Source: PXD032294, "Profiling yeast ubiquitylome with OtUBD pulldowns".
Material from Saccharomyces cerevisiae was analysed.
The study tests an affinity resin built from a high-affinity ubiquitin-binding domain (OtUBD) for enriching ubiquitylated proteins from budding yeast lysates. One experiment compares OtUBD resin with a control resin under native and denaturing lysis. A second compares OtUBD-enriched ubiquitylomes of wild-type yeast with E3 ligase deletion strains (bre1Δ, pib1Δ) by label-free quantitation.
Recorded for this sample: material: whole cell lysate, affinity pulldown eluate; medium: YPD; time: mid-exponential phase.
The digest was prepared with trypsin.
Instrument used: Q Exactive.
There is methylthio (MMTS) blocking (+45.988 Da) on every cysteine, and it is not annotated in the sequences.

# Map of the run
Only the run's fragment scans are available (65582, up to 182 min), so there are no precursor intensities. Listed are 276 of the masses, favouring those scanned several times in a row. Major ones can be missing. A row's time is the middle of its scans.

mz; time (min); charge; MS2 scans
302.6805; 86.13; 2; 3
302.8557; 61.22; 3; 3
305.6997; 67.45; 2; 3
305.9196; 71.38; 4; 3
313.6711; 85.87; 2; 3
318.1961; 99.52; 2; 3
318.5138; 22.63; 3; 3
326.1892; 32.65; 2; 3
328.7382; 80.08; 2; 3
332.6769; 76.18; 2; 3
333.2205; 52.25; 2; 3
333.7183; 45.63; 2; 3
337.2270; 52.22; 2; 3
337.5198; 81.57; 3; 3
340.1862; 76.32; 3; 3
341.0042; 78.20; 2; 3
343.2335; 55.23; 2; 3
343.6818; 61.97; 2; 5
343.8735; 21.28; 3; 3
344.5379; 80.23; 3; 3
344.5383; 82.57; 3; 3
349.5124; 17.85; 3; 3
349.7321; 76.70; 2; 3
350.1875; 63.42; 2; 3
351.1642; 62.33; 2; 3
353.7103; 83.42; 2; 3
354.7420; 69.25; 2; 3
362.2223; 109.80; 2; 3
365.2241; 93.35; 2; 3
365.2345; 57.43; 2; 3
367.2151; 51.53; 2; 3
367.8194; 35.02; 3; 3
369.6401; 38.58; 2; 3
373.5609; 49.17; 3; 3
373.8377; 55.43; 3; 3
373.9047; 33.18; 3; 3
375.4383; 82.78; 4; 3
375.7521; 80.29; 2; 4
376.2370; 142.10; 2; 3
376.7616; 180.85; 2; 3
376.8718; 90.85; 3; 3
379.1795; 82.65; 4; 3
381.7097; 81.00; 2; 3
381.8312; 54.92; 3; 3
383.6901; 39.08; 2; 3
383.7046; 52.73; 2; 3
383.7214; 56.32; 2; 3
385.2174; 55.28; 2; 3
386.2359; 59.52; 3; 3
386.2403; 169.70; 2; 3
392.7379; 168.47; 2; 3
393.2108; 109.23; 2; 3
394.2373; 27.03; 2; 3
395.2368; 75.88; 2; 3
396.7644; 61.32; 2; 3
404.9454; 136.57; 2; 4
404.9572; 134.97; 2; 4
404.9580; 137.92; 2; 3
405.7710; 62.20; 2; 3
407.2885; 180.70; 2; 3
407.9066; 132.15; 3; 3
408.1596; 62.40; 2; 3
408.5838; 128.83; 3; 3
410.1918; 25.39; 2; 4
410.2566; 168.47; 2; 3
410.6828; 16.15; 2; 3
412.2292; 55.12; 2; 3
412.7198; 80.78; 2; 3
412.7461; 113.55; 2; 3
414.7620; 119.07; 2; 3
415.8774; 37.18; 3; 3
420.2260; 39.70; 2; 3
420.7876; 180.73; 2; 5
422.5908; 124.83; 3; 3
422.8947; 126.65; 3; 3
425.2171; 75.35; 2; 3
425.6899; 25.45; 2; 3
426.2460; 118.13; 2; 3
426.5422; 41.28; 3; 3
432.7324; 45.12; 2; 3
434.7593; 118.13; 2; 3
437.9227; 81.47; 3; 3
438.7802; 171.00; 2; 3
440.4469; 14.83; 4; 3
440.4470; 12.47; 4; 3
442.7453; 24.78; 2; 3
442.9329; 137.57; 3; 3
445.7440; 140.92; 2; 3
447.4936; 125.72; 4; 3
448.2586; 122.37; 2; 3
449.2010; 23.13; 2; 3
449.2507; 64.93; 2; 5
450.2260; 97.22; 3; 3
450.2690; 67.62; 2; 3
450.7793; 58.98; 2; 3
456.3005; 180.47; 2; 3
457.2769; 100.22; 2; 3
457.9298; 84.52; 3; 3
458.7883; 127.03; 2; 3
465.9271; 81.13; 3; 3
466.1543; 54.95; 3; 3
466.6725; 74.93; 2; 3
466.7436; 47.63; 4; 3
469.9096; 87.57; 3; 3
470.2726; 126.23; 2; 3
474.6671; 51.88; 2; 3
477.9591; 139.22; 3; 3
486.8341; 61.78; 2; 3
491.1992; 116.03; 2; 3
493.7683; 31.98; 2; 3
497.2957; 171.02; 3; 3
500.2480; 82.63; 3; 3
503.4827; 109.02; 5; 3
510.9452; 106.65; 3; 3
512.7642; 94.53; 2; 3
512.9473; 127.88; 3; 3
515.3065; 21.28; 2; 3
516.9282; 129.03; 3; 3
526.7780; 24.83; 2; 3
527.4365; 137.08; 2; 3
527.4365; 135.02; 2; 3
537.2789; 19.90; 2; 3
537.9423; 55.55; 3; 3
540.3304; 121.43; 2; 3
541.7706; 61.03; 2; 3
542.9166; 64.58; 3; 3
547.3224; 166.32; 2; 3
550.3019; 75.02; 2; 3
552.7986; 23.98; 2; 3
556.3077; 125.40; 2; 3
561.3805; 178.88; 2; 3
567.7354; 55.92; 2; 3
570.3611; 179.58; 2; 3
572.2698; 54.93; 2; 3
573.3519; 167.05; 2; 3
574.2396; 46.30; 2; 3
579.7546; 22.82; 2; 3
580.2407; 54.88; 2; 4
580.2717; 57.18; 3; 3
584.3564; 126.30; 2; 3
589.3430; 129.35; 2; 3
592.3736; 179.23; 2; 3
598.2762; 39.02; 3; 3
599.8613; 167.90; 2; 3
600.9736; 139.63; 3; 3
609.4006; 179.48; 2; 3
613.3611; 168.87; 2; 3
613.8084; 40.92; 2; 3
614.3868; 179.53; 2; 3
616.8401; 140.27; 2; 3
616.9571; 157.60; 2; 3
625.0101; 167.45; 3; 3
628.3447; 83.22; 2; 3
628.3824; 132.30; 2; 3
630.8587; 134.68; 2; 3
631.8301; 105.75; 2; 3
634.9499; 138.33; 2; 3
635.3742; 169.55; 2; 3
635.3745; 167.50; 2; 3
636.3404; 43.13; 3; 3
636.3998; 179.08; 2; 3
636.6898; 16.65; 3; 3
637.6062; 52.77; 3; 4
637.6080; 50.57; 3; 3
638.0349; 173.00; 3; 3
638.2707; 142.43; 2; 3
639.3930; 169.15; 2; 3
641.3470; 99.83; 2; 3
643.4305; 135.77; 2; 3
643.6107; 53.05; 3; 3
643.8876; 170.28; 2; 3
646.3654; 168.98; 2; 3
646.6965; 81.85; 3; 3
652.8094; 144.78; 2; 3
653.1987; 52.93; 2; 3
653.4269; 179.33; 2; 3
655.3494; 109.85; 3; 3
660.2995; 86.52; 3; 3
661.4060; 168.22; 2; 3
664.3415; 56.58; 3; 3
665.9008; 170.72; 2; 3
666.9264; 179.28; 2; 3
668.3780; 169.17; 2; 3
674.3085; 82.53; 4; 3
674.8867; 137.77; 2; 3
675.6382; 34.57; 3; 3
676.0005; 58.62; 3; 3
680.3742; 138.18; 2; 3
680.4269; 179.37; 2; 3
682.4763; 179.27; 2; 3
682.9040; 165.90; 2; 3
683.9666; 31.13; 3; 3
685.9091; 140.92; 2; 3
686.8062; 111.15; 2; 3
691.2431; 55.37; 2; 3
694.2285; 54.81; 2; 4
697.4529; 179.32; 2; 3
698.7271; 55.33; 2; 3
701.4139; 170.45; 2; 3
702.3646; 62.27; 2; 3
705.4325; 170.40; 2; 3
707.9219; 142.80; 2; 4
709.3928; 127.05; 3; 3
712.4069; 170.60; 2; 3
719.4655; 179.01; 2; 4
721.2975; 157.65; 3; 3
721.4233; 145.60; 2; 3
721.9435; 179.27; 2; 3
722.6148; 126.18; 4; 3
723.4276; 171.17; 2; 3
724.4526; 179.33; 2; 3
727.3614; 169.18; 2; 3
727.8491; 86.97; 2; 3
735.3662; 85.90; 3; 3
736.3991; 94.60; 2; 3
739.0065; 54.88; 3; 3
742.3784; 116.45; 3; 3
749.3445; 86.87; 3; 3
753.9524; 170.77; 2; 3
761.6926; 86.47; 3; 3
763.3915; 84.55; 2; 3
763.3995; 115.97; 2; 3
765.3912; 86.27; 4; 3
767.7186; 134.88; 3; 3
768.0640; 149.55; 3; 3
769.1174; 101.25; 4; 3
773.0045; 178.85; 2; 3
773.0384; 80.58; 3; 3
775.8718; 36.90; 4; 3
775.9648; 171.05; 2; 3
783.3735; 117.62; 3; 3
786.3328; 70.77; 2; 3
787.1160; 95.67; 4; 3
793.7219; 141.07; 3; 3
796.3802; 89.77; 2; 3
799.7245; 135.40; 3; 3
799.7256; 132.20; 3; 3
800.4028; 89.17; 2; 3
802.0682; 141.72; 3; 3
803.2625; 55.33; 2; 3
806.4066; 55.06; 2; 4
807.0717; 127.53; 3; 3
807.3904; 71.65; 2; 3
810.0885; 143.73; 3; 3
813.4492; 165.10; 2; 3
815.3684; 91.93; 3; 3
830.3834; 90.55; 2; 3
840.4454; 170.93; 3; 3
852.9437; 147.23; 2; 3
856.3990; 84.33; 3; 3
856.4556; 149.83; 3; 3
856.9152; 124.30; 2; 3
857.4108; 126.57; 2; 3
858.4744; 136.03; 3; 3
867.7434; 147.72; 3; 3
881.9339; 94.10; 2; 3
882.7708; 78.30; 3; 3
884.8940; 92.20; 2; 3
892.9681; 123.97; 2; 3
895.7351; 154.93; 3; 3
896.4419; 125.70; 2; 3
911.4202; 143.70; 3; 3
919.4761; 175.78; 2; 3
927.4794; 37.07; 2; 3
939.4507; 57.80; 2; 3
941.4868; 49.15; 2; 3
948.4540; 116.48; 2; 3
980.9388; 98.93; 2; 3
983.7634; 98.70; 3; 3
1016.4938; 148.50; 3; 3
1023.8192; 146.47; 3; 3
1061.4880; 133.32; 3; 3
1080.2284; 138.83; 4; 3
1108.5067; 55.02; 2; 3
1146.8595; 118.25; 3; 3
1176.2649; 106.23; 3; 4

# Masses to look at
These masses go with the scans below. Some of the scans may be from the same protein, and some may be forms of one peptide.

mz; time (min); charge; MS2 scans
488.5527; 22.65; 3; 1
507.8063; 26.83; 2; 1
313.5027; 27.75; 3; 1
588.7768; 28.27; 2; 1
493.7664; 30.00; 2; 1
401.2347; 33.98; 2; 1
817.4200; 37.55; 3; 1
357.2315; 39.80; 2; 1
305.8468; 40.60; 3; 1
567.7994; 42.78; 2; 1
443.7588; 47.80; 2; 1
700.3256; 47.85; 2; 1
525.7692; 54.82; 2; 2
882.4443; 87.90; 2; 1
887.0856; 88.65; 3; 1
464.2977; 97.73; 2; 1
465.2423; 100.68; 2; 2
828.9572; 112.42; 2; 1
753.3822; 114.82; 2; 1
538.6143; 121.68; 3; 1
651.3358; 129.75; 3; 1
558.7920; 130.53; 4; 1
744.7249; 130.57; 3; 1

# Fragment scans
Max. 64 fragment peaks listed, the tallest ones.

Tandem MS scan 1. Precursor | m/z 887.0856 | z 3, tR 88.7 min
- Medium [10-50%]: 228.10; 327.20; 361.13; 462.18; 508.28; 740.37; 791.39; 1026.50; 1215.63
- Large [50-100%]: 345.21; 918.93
Ion assignments:
345.21: y3
508.28: y4
791.39: y7
918.93: y17++
361.13: b4
462.18: b5
327.20: y3-H2O
228.10: b3-H2O
Sequence: SSADTFTISGVSTNKENEGPEYPTK
Chance of being right: 90%
Protein: Probable serine/threonine-protein kinase HSL1 (HSL1, P34244)

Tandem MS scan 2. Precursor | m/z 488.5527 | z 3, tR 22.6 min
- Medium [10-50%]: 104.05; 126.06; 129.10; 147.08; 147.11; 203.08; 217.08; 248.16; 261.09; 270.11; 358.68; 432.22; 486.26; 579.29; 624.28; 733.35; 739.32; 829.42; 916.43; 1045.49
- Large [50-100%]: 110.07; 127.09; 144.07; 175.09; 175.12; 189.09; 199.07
Ion assignments:
147.11: y1
248.16: y2
486.26: y4
829.42: y7
916.43: y8
1045.49: y9
624.28: y11++
217.08: b2
129.10: y1-H2O
199.07: b2-H2O
270.11: b3-H2O
189.09: a2
175.09: int AM-CO
203.08: int AM
261.09: int ME
104.05: immonium M
110.07: immonium H
Sequence: DTAMESNTQTHTK
Chance of being right: 99%
Protein: Probable serine/threonine-protein kinase HSL1 (HSL1, P34244)

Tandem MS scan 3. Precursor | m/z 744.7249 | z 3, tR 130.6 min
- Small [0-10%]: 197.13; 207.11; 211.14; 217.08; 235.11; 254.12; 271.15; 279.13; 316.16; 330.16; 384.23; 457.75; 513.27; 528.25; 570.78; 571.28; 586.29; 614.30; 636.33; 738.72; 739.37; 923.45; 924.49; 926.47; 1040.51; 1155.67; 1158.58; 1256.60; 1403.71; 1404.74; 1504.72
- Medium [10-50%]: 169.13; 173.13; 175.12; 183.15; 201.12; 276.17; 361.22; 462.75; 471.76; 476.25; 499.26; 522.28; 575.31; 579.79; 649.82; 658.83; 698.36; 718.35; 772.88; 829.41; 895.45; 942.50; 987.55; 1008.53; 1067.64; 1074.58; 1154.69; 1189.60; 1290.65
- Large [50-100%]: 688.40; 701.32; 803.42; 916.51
Ion assignments:
175.12: y1
361.22: y3
476.25: y4
575.31: y5
688.40: y6
803.42: y7
916.51: y8
987.55: y9
1074.58: y10
1189.60: y11
1290.65: y12
271.15: b2
384.23: b3
499.26: b4
586.29: b5
701.32: b6
829.41: b7
942.50: b8
471.76: b8++
522.28: b9++
1158.58: b10
579.79: b10++
658.83: b12++
772.88: b14++
254.12: b2-NH3
924.49: b8-H2O
462.75: b8-H2O++
513.27: b9-H2O++
570.78: b10-H2O++
614.30: b11-H2O++
649.82: b12-H2O++
738.72: precursor-H2O+++
217.08: int TD
330.16: int LTD
Sequence: NRIDSDKLTDSAIDIVDSVR
Chance of being right: 90%
Protein: DNA-directed RNA polymerase I subunit RPA49 (RPA49, Q01080)

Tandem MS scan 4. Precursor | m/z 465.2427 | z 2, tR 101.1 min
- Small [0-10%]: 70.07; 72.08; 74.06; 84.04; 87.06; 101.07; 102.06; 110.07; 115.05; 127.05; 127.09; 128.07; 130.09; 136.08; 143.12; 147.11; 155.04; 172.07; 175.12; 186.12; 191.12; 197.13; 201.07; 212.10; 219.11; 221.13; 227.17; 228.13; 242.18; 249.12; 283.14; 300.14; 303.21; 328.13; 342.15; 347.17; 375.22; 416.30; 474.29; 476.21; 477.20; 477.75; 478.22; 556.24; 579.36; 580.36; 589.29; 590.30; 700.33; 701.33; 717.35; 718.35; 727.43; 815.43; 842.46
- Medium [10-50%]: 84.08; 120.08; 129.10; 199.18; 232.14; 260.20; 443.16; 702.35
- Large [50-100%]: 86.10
Ion assignments:
147.11: y1
260.20: y2
443.16: b3
556.24: b4
129.10: y1-H2O
130.09: y1-NH3
242.18: y2-H2O
84.08: immonium K-NH3
86.10: immonium L/I
87.06: immonium N
110.07: immonium H
Sequence: CHRLNLK
Chance of being right: 50%
Protein: Spindle assembly checkpoint protein BUB3 (BUB3, P26449), if the peptide is right

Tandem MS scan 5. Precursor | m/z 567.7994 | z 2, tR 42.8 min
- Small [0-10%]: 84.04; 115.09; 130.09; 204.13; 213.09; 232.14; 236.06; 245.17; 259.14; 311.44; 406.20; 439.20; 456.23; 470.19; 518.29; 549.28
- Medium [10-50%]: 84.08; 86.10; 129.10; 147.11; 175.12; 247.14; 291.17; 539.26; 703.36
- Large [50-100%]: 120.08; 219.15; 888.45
Ion assignments:
147.11: y1
204.13: y2
291.17: y3
518.29: y5
888.45: y9
247.14: b2
129.10: y1-H2O
130.09: y1-NH3
219.15: a2
84.04: immonium Q-NH3
84.08: immonium K-NH3
86.10: immonium L/I
120.08: immonium F
Sequence: FVGQGQNISGK
Chance of being right: 99%
Protein: Ubiquitin fusion degradation protein 1 (UFD1, P53044)

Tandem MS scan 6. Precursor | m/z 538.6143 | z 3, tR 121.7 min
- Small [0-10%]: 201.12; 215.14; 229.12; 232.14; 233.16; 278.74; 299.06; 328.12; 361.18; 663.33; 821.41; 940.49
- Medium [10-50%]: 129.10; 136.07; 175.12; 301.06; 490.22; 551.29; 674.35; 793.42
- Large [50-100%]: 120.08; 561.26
Ion assignments:
175.12: y1
232.14: y2
361.18: y3
490.22: y4
561.26: y5
674.35: y6
821.41: y7
201.12: b2
551.29: b6
793.42: b8
940.49: b9
120.08: immonium F
Sequence: VTHGGVLEFIAEEGR
Chance of being right: 99%
Protein: Ubiquitin fusion degradation protein 1 (UFD1, P53044)

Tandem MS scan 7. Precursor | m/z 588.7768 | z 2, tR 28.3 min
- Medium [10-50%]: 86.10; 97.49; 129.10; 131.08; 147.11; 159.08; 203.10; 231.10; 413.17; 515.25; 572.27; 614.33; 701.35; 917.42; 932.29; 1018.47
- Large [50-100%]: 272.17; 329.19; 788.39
Ion assignments:
272.17: y2
515.25: y4
614.33: y5
701.35: y6
788.39: y7
917.42: y8
1018.47: y9
159.08: b2
131.08: a2
203.10: int TE-CO
231.10: int TE
Sequence: SATESSVNEPR
Chance of being right: 99%
Protein: Probable serine/threonine-protein kinase HSL1 (HSL1, P34244)

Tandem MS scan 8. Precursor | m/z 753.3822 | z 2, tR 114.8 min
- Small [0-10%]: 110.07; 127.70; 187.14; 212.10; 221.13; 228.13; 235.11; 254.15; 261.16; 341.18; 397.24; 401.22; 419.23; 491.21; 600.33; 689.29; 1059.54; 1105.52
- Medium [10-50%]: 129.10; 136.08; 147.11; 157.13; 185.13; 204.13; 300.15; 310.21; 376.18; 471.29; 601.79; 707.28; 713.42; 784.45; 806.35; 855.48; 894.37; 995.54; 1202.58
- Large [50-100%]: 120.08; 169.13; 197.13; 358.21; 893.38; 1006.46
Ion assignments:
147.11: y1
261.16: y2
358.21: y3
471.29: y4
600.33: y5
713.42: y6
784.45: y7
855.48: y8
1059.54: y10
185.13: b2
300.15: b3
129.10: y1-H2O
341.18: y3-NH3
995.54: y10-CH4SO
157.13: a2
120.08: immonium F
Sequence: IADFGM[Oxidation]AALELPNK
Chance of being right: 90%
Protein: Probable serine/threonine-protein kinase HSL1 (HSL1, P34244)

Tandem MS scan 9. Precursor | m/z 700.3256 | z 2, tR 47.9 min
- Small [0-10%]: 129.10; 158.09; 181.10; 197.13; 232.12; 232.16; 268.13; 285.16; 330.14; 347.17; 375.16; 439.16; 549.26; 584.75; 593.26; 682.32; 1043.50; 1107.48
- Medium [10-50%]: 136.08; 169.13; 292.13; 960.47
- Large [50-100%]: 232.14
Ion assignments:
549.26: y5
960.47: y9
292.13: b2
439.16: b3
158.09: y1-NH3
136.08: immonium Y
Sequence: YQM[Oxidation]PSNLSSEAR isolated at M+1
Chance of being right: 40%
Protein: Probable serine/threonine-protein kinase HSL1 (HSL1, P34244), if the peptide is right

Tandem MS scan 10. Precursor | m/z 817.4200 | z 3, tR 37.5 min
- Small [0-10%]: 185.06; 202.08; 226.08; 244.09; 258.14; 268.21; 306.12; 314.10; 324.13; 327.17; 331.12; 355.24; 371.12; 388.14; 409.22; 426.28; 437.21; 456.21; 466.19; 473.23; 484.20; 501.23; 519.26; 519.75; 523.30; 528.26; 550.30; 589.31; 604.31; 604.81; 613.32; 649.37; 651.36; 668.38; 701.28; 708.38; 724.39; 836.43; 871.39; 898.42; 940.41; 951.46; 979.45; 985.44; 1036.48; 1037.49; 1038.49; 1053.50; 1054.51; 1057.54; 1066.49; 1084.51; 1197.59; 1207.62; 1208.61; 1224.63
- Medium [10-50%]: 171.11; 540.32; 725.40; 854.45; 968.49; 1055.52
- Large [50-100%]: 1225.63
Ion assignments:
854.45: y14++
1225.63: b12
1207.62: b12-H2O
331.12: int AGSD
Sequence: FLYTAGSDGIISCWNLQTRKK isolated at M+3
Chance of being right: 20%
Competing matches: KIYYPNLTSKETLTNYDMVR isolated at M+1 - 10%
Protein: Spindle assembly checkpoint protein BUB3 (BUB3, P26449), if the peptide is right

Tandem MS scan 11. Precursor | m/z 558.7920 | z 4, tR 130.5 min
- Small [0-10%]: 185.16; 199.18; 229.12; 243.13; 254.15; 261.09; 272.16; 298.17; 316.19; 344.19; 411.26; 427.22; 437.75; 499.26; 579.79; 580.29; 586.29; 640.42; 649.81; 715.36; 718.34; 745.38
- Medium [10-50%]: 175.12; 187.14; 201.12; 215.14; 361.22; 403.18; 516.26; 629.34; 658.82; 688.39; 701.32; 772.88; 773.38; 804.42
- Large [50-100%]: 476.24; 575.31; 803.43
The same neutral mass as scan 3, in a different charge state and at about the same time. Recurring here: scan 3's b12++, b14++, y1, y3, y4, y5, y6 and y7.
Ion assignments:
175.12: y1
361.22: y3
476.24: y4
575.31: y5
688.39: y6
803.43: y7
499.26: b4
586.29: b5
701.32: b6
579.79: b10++
658.82: b12++
715.36: b13++
772.88: b14++
649.81: b12-H2O++
187.14: int LT-CO
201.12: int ID-CO
215.14: int LT
229.12: int ID
254.15: int SAI-H2O
272.16: int SAI
580.29: b10++ iso1
773.38: b14++ iso1
Sequence: NRIDSDKLTDSAIDIVDSVR
Chance of being right: 99%
Protein: DNA-directed RNA polymerase I subunit RPA49 (RPA49, Q01080)

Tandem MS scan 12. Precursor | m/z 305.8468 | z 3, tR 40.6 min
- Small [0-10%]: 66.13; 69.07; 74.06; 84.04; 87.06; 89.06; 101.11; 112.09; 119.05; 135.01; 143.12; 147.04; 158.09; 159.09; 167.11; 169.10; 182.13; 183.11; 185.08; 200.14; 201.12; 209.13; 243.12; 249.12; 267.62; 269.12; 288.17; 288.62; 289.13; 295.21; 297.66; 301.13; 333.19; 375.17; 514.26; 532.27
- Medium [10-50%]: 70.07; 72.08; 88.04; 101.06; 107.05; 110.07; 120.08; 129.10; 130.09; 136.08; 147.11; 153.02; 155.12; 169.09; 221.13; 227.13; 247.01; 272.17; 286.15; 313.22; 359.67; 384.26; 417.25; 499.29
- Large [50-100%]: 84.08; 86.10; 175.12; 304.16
Ion assignments:
175.12: y1
304.16: y2
417.25: y3
209.13: y3++
532.27: y4
200.14: b2
313.22: b3
384.26: b4
499.29: b5
158.09: y1-NH3
286.15: y2-H2O
182.13: b2-H2O
183.11: b2-NH3
295.21: b3-H2O
101.11: a1
84.04: immonium E-H2O
84.08: immonium K-NH3
86.10: immonium L/I
88.04: immonium D
112.09: immonium R-NH3
Sequence: KAIADLER
Chance of being right: 99%
Protein: DNA-directed RNA polymerase I subunit RPA49 (RPA49, Q01080)

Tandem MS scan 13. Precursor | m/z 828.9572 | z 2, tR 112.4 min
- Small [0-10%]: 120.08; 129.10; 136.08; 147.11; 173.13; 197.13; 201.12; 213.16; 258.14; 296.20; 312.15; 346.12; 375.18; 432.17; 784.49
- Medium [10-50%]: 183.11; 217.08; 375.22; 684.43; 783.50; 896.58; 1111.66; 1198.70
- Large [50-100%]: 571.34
Ion assignments:
147.11: y1
375.22: y3
571.34: y5
684.43: y6
783.50: y7
896.58: y8
1111.66: y10
1198.70: y11
201.12: b2
129.10: y1-H2O
258.14: y2-H2O
183.11: b2-H2O
312.15: b3-H2O
173.13: a2
197.13: int PV
213.16: int LV
217.08: int SE
296.20: int PVV
346.12: int SEE
432.17: int ESSQ
Sequence: ISEESSQLVLPVVEK
Chance of being right: 99%
Protein: Probable serine/threonine-protein kinase HSL1 (HSL1, P34244)

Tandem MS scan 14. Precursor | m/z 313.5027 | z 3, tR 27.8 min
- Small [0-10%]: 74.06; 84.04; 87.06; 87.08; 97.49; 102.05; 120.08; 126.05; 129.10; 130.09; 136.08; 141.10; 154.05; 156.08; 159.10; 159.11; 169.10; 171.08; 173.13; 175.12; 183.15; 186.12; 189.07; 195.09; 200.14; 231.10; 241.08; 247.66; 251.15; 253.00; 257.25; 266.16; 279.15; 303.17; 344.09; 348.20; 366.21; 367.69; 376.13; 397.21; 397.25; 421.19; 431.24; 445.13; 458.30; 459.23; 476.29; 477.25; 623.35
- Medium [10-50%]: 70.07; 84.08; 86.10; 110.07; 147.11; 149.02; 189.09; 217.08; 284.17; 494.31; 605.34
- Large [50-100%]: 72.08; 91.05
Ion assignments:
147.11: y1
74.06: y1++
284.17: y2
397.25: y3
494.31: y4
247.66: y4++
623.35: y5
129.10: y1-H2O
130.09: y1-NH3
266.16: y2-H2O
476.29: y4-H2O
605.34: y5-H2O
303.17: y5-H2O++
367.69: y6-H2O++
169.10: b2-H2O
159.11: a2
348.20: int PIH
477.25: int EPIH
70.07: immonium P
72.08: immonium V
84.04: immonium E-H2O
84.08: immonium K-NH3
86.10: immonium L/I
102.05: immonium E
110.07: immonium H
Sequence: VSEEPIHK
Chance of being right: 99%
Protein: Eukaryotic translation initiation factor 3 subunit I (TIF34, P40217)

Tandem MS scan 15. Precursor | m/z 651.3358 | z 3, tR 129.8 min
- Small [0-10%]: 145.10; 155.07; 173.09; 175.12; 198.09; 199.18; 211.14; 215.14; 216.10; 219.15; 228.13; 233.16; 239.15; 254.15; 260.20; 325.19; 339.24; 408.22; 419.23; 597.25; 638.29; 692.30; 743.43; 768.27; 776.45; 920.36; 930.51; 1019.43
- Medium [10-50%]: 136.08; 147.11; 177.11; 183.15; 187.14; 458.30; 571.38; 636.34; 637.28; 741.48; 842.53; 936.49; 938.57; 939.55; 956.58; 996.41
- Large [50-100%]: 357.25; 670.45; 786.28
Ion assignments:
147.11: y1
260.20: y2
357.25: y3
458.30: y4
571.38: y5
670.45: y6
741.48: y7
842.53: y8
956.58: y9
637.28: b5
786.28: b6
996.41: b8
339.24: y3-H2O
938.57: y9-H2O
939.55: y9-NH3
768.27: b6-H2O
597.25: b10-H2O++
145.10: int TA-CO
173.09: int TA
183.15: int PL-CO
187.14: int IT-CO
198.09: int NT-H2O
211.14: int PL
215.14: int IT
216.10: int NT
228.13: int LN
325.19: int PLN
136.08: immonium Y
Sequence: KYETDCPLNTAVITPLK
Chance of being right: 99%
Protein: Eukaryotic translation initiation factor 3 subunit I (TIF34, P40217)

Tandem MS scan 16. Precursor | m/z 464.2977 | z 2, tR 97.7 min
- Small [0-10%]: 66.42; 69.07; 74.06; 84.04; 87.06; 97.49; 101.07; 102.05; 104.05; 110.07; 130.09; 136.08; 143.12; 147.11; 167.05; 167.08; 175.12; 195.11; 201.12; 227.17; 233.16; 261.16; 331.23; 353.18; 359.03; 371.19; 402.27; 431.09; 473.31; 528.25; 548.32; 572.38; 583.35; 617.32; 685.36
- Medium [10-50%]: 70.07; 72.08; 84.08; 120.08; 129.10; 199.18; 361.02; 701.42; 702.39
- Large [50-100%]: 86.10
Ion assignments:
147.11: y1
331.23: y3
402.27: y4
473.31: y5
572.38: y6
701.42: y7
227.17: b2
129.10: y1-H2O
130.09: y1-NH3
201.12: y2-NH3
199.18: a2
371.19: int EVAA
72.08: immonium V
84.04: immonium E-H2O
84.08: immonium K-NH3
86.10: immonium L/I
102.05: immonium E
Sequence: LLEVAALAK
Chance of being right: 99%
Protein: Protein CSF1 (CSF1, Q12150)

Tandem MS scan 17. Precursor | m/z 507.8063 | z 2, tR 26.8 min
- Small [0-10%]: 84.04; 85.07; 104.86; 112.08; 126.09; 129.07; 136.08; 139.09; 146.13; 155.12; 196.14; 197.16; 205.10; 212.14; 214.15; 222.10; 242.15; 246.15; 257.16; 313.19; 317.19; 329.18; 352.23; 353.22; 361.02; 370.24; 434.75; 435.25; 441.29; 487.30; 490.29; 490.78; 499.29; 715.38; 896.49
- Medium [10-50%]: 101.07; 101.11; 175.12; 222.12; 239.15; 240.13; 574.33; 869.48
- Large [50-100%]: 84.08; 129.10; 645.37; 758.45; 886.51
Ion assignments:
175.12: y1
246.15: y2
317.19: y3
886.51: y9
869.48: y9-NH3
434.75: y9-H2O++
101.11: a1
499.29: precursor-NH3++
84.08: immonium K-NH3
Sequence: KNIAATVAAR
Chance of being right: 90%
Protein: Probable serine/threonine-protein kinase HSL1 (HSL1, P34244)

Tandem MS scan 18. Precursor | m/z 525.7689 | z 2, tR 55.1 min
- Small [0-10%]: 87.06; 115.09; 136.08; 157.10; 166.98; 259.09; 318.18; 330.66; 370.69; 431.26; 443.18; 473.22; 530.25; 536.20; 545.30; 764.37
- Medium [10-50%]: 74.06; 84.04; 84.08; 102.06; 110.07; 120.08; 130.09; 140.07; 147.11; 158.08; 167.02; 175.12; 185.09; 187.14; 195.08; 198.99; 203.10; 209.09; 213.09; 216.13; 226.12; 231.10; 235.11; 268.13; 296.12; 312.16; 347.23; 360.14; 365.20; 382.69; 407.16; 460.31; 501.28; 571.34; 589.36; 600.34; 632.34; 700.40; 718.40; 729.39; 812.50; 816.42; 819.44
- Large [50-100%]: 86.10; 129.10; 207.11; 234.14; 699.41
Ion assignments:
147.11: y1
234.14: y2
347.23: y3
460.31: y4
589.36: y5
718.40: y6
819.44: y7
231.10: b2
129.10: y1-H2O
130.09: y1-NH3
216.13: y2-H2O
571.34: y5-H2O
213.09: b2-H2O
443.18: b4-H2O
102.06: a1
203.10: a2
360.14: int TEE
473.22: int TEEI
74.06: immonium T
84.04: immonium E-H2O
84.08: immonium K-NH3
86.10: immonium L/I
Sequence: ETTEEILSK isolated at M+1
Chance of being right: 90%
Protein: Probable serine/threonine-protein kinase HSL1 (HSL1, P34244)

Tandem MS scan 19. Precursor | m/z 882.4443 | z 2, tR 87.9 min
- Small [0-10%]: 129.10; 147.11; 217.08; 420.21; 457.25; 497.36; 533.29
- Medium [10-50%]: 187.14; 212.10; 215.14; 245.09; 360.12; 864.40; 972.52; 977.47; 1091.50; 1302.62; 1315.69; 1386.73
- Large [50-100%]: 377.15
Ion assignments: no assignments
Sequence: no reliable match

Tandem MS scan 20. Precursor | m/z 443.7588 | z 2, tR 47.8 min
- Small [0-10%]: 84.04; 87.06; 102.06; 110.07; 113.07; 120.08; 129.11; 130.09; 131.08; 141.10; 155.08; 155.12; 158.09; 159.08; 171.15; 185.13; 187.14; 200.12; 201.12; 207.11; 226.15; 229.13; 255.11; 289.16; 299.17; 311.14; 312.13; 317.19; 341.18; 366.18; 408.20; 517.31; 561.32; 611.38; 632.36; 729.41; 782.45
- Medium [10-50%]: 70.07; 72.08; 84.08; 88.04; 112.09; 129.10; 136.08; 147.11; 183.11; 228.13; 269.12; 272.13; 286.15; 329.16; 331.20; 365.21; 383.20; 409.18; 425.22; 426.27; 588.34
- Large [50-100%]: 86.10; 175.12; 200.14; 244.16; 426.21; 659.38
Ion assignments:
175.12: y1
317.19: y3
517.31: y5
588.34: y6
659.38: y7
228.13: b2
299.17: b3
158.09: y1-NH3
229.13: y2-NH3
200.12: y4-NH3++
87.06: a1
200.14: a2
72.08: immonium V
86.10: immonium L/I
112.09: immonium R-NH3
129.11: immonium R
Sequence: NIAATVAAR
Chance of being right: 99%
Protein: Probable serine/threonine-protein kinase HSL1 (HSL1, P34244)

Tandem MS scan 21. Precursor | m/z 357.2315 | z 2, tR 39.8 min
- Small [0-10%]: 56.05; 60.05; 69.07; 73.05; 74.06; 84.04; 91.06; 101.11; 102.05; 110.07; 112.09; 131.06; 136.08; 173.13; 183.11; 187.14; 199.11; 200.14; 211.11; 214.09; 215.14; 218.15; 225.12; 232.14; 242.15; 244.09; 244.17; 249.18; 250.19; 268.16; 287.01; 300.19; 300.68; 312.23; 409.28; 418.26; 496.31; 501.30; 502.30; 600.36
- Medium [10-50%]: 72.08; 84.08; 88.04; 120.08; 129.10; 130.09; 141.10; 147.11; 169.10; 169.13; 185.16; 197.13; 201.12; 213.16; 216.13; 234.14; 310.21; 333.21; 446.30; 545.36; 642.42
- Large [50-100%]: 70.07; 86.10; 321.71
Ion assignments:
147.11: y1
234.14: y2
333.21: y3
446.30: y4
545.36: y5
642.42: y6
321.71: y6++
169.10: b2
268.16: b3
129.10: y1-H2O
130.09: y1-NH3
216.13: y2-H2O
215.14: y4-NH3++
141.10: a2
169.13: int PV-CO
185.16: int VL-CO
197.13: int PV
213.16: int VL
300.19: int LVS
310.21: int PVL
312.23: int VLV
409.28: int PVLV
496.31: int PVLVS
60.05: immonium S
70.07: immonium P
72.08: immonium V
84.08: immonium K-NH3
86.10: immonium L/I
101.11: immonium K
Sequence: APVLVSK
Chance of being right: 99%
Protein: DNA-directed RNA polymerase I subunit RPA49 (RPA49, Q01080)

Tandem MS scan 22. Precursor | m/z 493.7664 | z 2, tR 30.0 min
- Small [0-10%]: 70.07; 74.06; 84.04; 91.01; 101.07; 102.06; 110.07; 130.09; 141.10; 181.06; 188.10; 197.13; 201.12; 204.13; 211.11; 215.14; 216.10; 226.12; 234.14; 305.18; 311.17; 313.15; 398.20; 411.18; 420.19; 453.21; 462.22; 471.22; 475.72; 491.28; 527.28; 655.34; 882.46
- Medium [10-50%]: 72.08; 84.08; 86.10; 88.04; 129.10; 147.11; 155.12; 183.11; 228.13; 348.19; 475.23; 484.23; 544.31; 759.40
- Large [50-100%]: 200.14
Ion assignments:
147.11: y1
234.14: y2
348.19: y3
544.31: y5
759.40: y7
228.13: b2
129.10: y1-H2O
130.09: y1-NH3
527.28: y5-NH3
655.34: y6-NH3
211.11: b2-NH3
200.14: a2
183.11: int IS-H2O
188.10: int SQ-CO
197.13: int PV
201.12: int IS
216.10: int SQ
226.12: int QP
311.17: int PVN
313.15: int SQP
398.20: int PVNS
70.07: immonium P
72.08: immonium V
84.04: immonium Q-NH3
84.08: immonium K-NH3
86.10: immonium L/I
101.07: immonium Q
Sequence: NISQPVNSK
Chance of being right: 99%
Protein: Probable serine/threonine-protein kinase HSL1 (HSL1, P34244)

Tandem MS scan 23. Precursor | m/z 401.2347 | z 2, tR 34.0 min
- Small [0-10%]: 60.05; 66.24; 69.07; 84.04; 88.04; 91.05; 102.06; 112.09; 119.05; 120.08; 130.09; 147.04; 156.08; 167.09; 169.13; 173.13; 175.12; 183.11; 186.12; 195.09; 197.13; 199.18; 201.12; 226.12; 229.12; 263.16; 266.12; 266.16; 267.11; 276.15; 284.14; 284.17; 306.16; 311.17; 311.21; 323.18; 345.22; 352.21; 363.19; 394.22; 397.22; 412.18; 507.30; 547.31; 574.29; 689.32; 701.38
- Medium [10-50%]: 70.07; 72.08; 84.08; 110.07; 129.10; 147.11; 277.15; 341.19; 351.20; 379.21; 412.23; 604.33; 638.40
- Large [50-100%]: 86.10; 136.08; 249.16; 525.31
Ion assignments:
147.11: y1
284.17: y2
341.19: y3
412.23: y4
525.31: y5
263.16: y5++
638.40: y6
277.15: b2
129.10: y1-H2O
130.09: y1-NH3
266.16: y2-H2O
323.18: y3-H2O
394.22: y4-H2O
249.16: a2
167.09: int GH-CO
195.09: int GH
266.12: int AGH
379.21: int IAGH
84.08: immonium K-NH3
86.10: immonium L/I
110.07: immonium H
136.08: immonium Y
Sequence: YIIAGHK
Chance of being right: 99%
Protein: Eukaryotic translation initiation factor 3 subunit I (TIF34, P40217)

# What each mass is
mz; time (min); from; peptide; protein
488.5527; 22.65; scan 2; DTAMESNTQTHTK; HSL1
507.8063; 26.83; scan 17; KNIAATVAAR; HSL1
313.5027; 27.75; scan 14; VSEEPIHK; TIF34
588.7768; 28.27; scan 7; SATESSVNEPR; HSL1
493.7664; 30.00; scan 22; NISQPVNSK; HSL1
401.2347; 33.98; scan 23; YIIAGHK; TIF34
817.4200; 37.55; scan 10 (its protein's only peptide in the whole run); FLYTAGSDGIISCWNLQTRKK isolated at M+3 (only a guess); BUB3, if the peptide is right (rests on one peptide)
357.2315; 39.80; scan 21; APVLVSK; RPA49
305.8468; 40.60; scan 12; KAIADLER; RPA49
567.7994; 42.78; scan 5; FVGQGQNISGK; UFD1
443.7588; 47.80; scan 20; NIAATVAAR; HSL1
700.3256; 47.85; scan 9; YQM[Oxidation]PSNLSSEAR isolated at M+1 (only a guess); HSL1, if the peptide is right
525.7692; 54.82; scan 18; ETTEEILSK isolated at M+1; HSL1
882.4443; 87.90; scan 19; not assigned; -
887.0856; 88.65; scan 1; SSADTFTISGVSTNKENEGPEYPTK; HSL1
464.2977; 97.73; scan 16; LLEVAALAK; CSF1
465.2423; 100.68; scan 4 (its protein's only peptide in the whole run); CHRLNLK (only a guess); BUB3, if the peptide is right (rests on one peptide)
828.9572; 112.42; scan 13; ISEESSQLVLPVVEK; HSL1
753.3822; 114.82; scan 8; IADFGM[Oxidation]AALELPNK; HSL1
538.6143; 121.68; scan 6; VTHGGVLEFIAEEGR; UFD1
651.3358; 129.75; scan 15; KYETDCPLNTAVITPLK; TIF34
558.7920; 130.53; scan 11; NRIDSDKLTDSAIDIVDSVR; RPA49
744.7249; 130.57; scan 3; NRIDSDKLTDSAIDIVDSVR; RPA49

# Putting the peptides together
- Scans 1, 2, 7, 8, 13, 17, 18, 20 and 22: 9 peptides of Probable serine/threonine-protein kinase HSL1 (HSL1, P34244). These scans cover residues 256-269, 476-486, 654-663, 761-785, 897-905, 1208-1216, 1324-1338 and 1363-1375 of its 1518 residues. Scan 9 may belong here too.
- Scans 3, 11, 12 and 21: 3 peptides of DNA-directed RNA polymerase I subunit RPA49 (RPA49, Q01080). These scans cover residues 93-99 and 139-166 of its 415 residues.
- Scans 5 and 6: 2 peptides of Ubiquitin fusion degradation protein 1 (UFD1, P53044). These scans cover residues 79-93 and 258-268 of its 361 residues.
- Scans 14, 15 and 23: 3 peptides of Eukaryotic translation initiation factor 3 subunit I (TIF34, P40217). These scans cover residues 139-146, 167-173 and 233-249 of its 347 residues.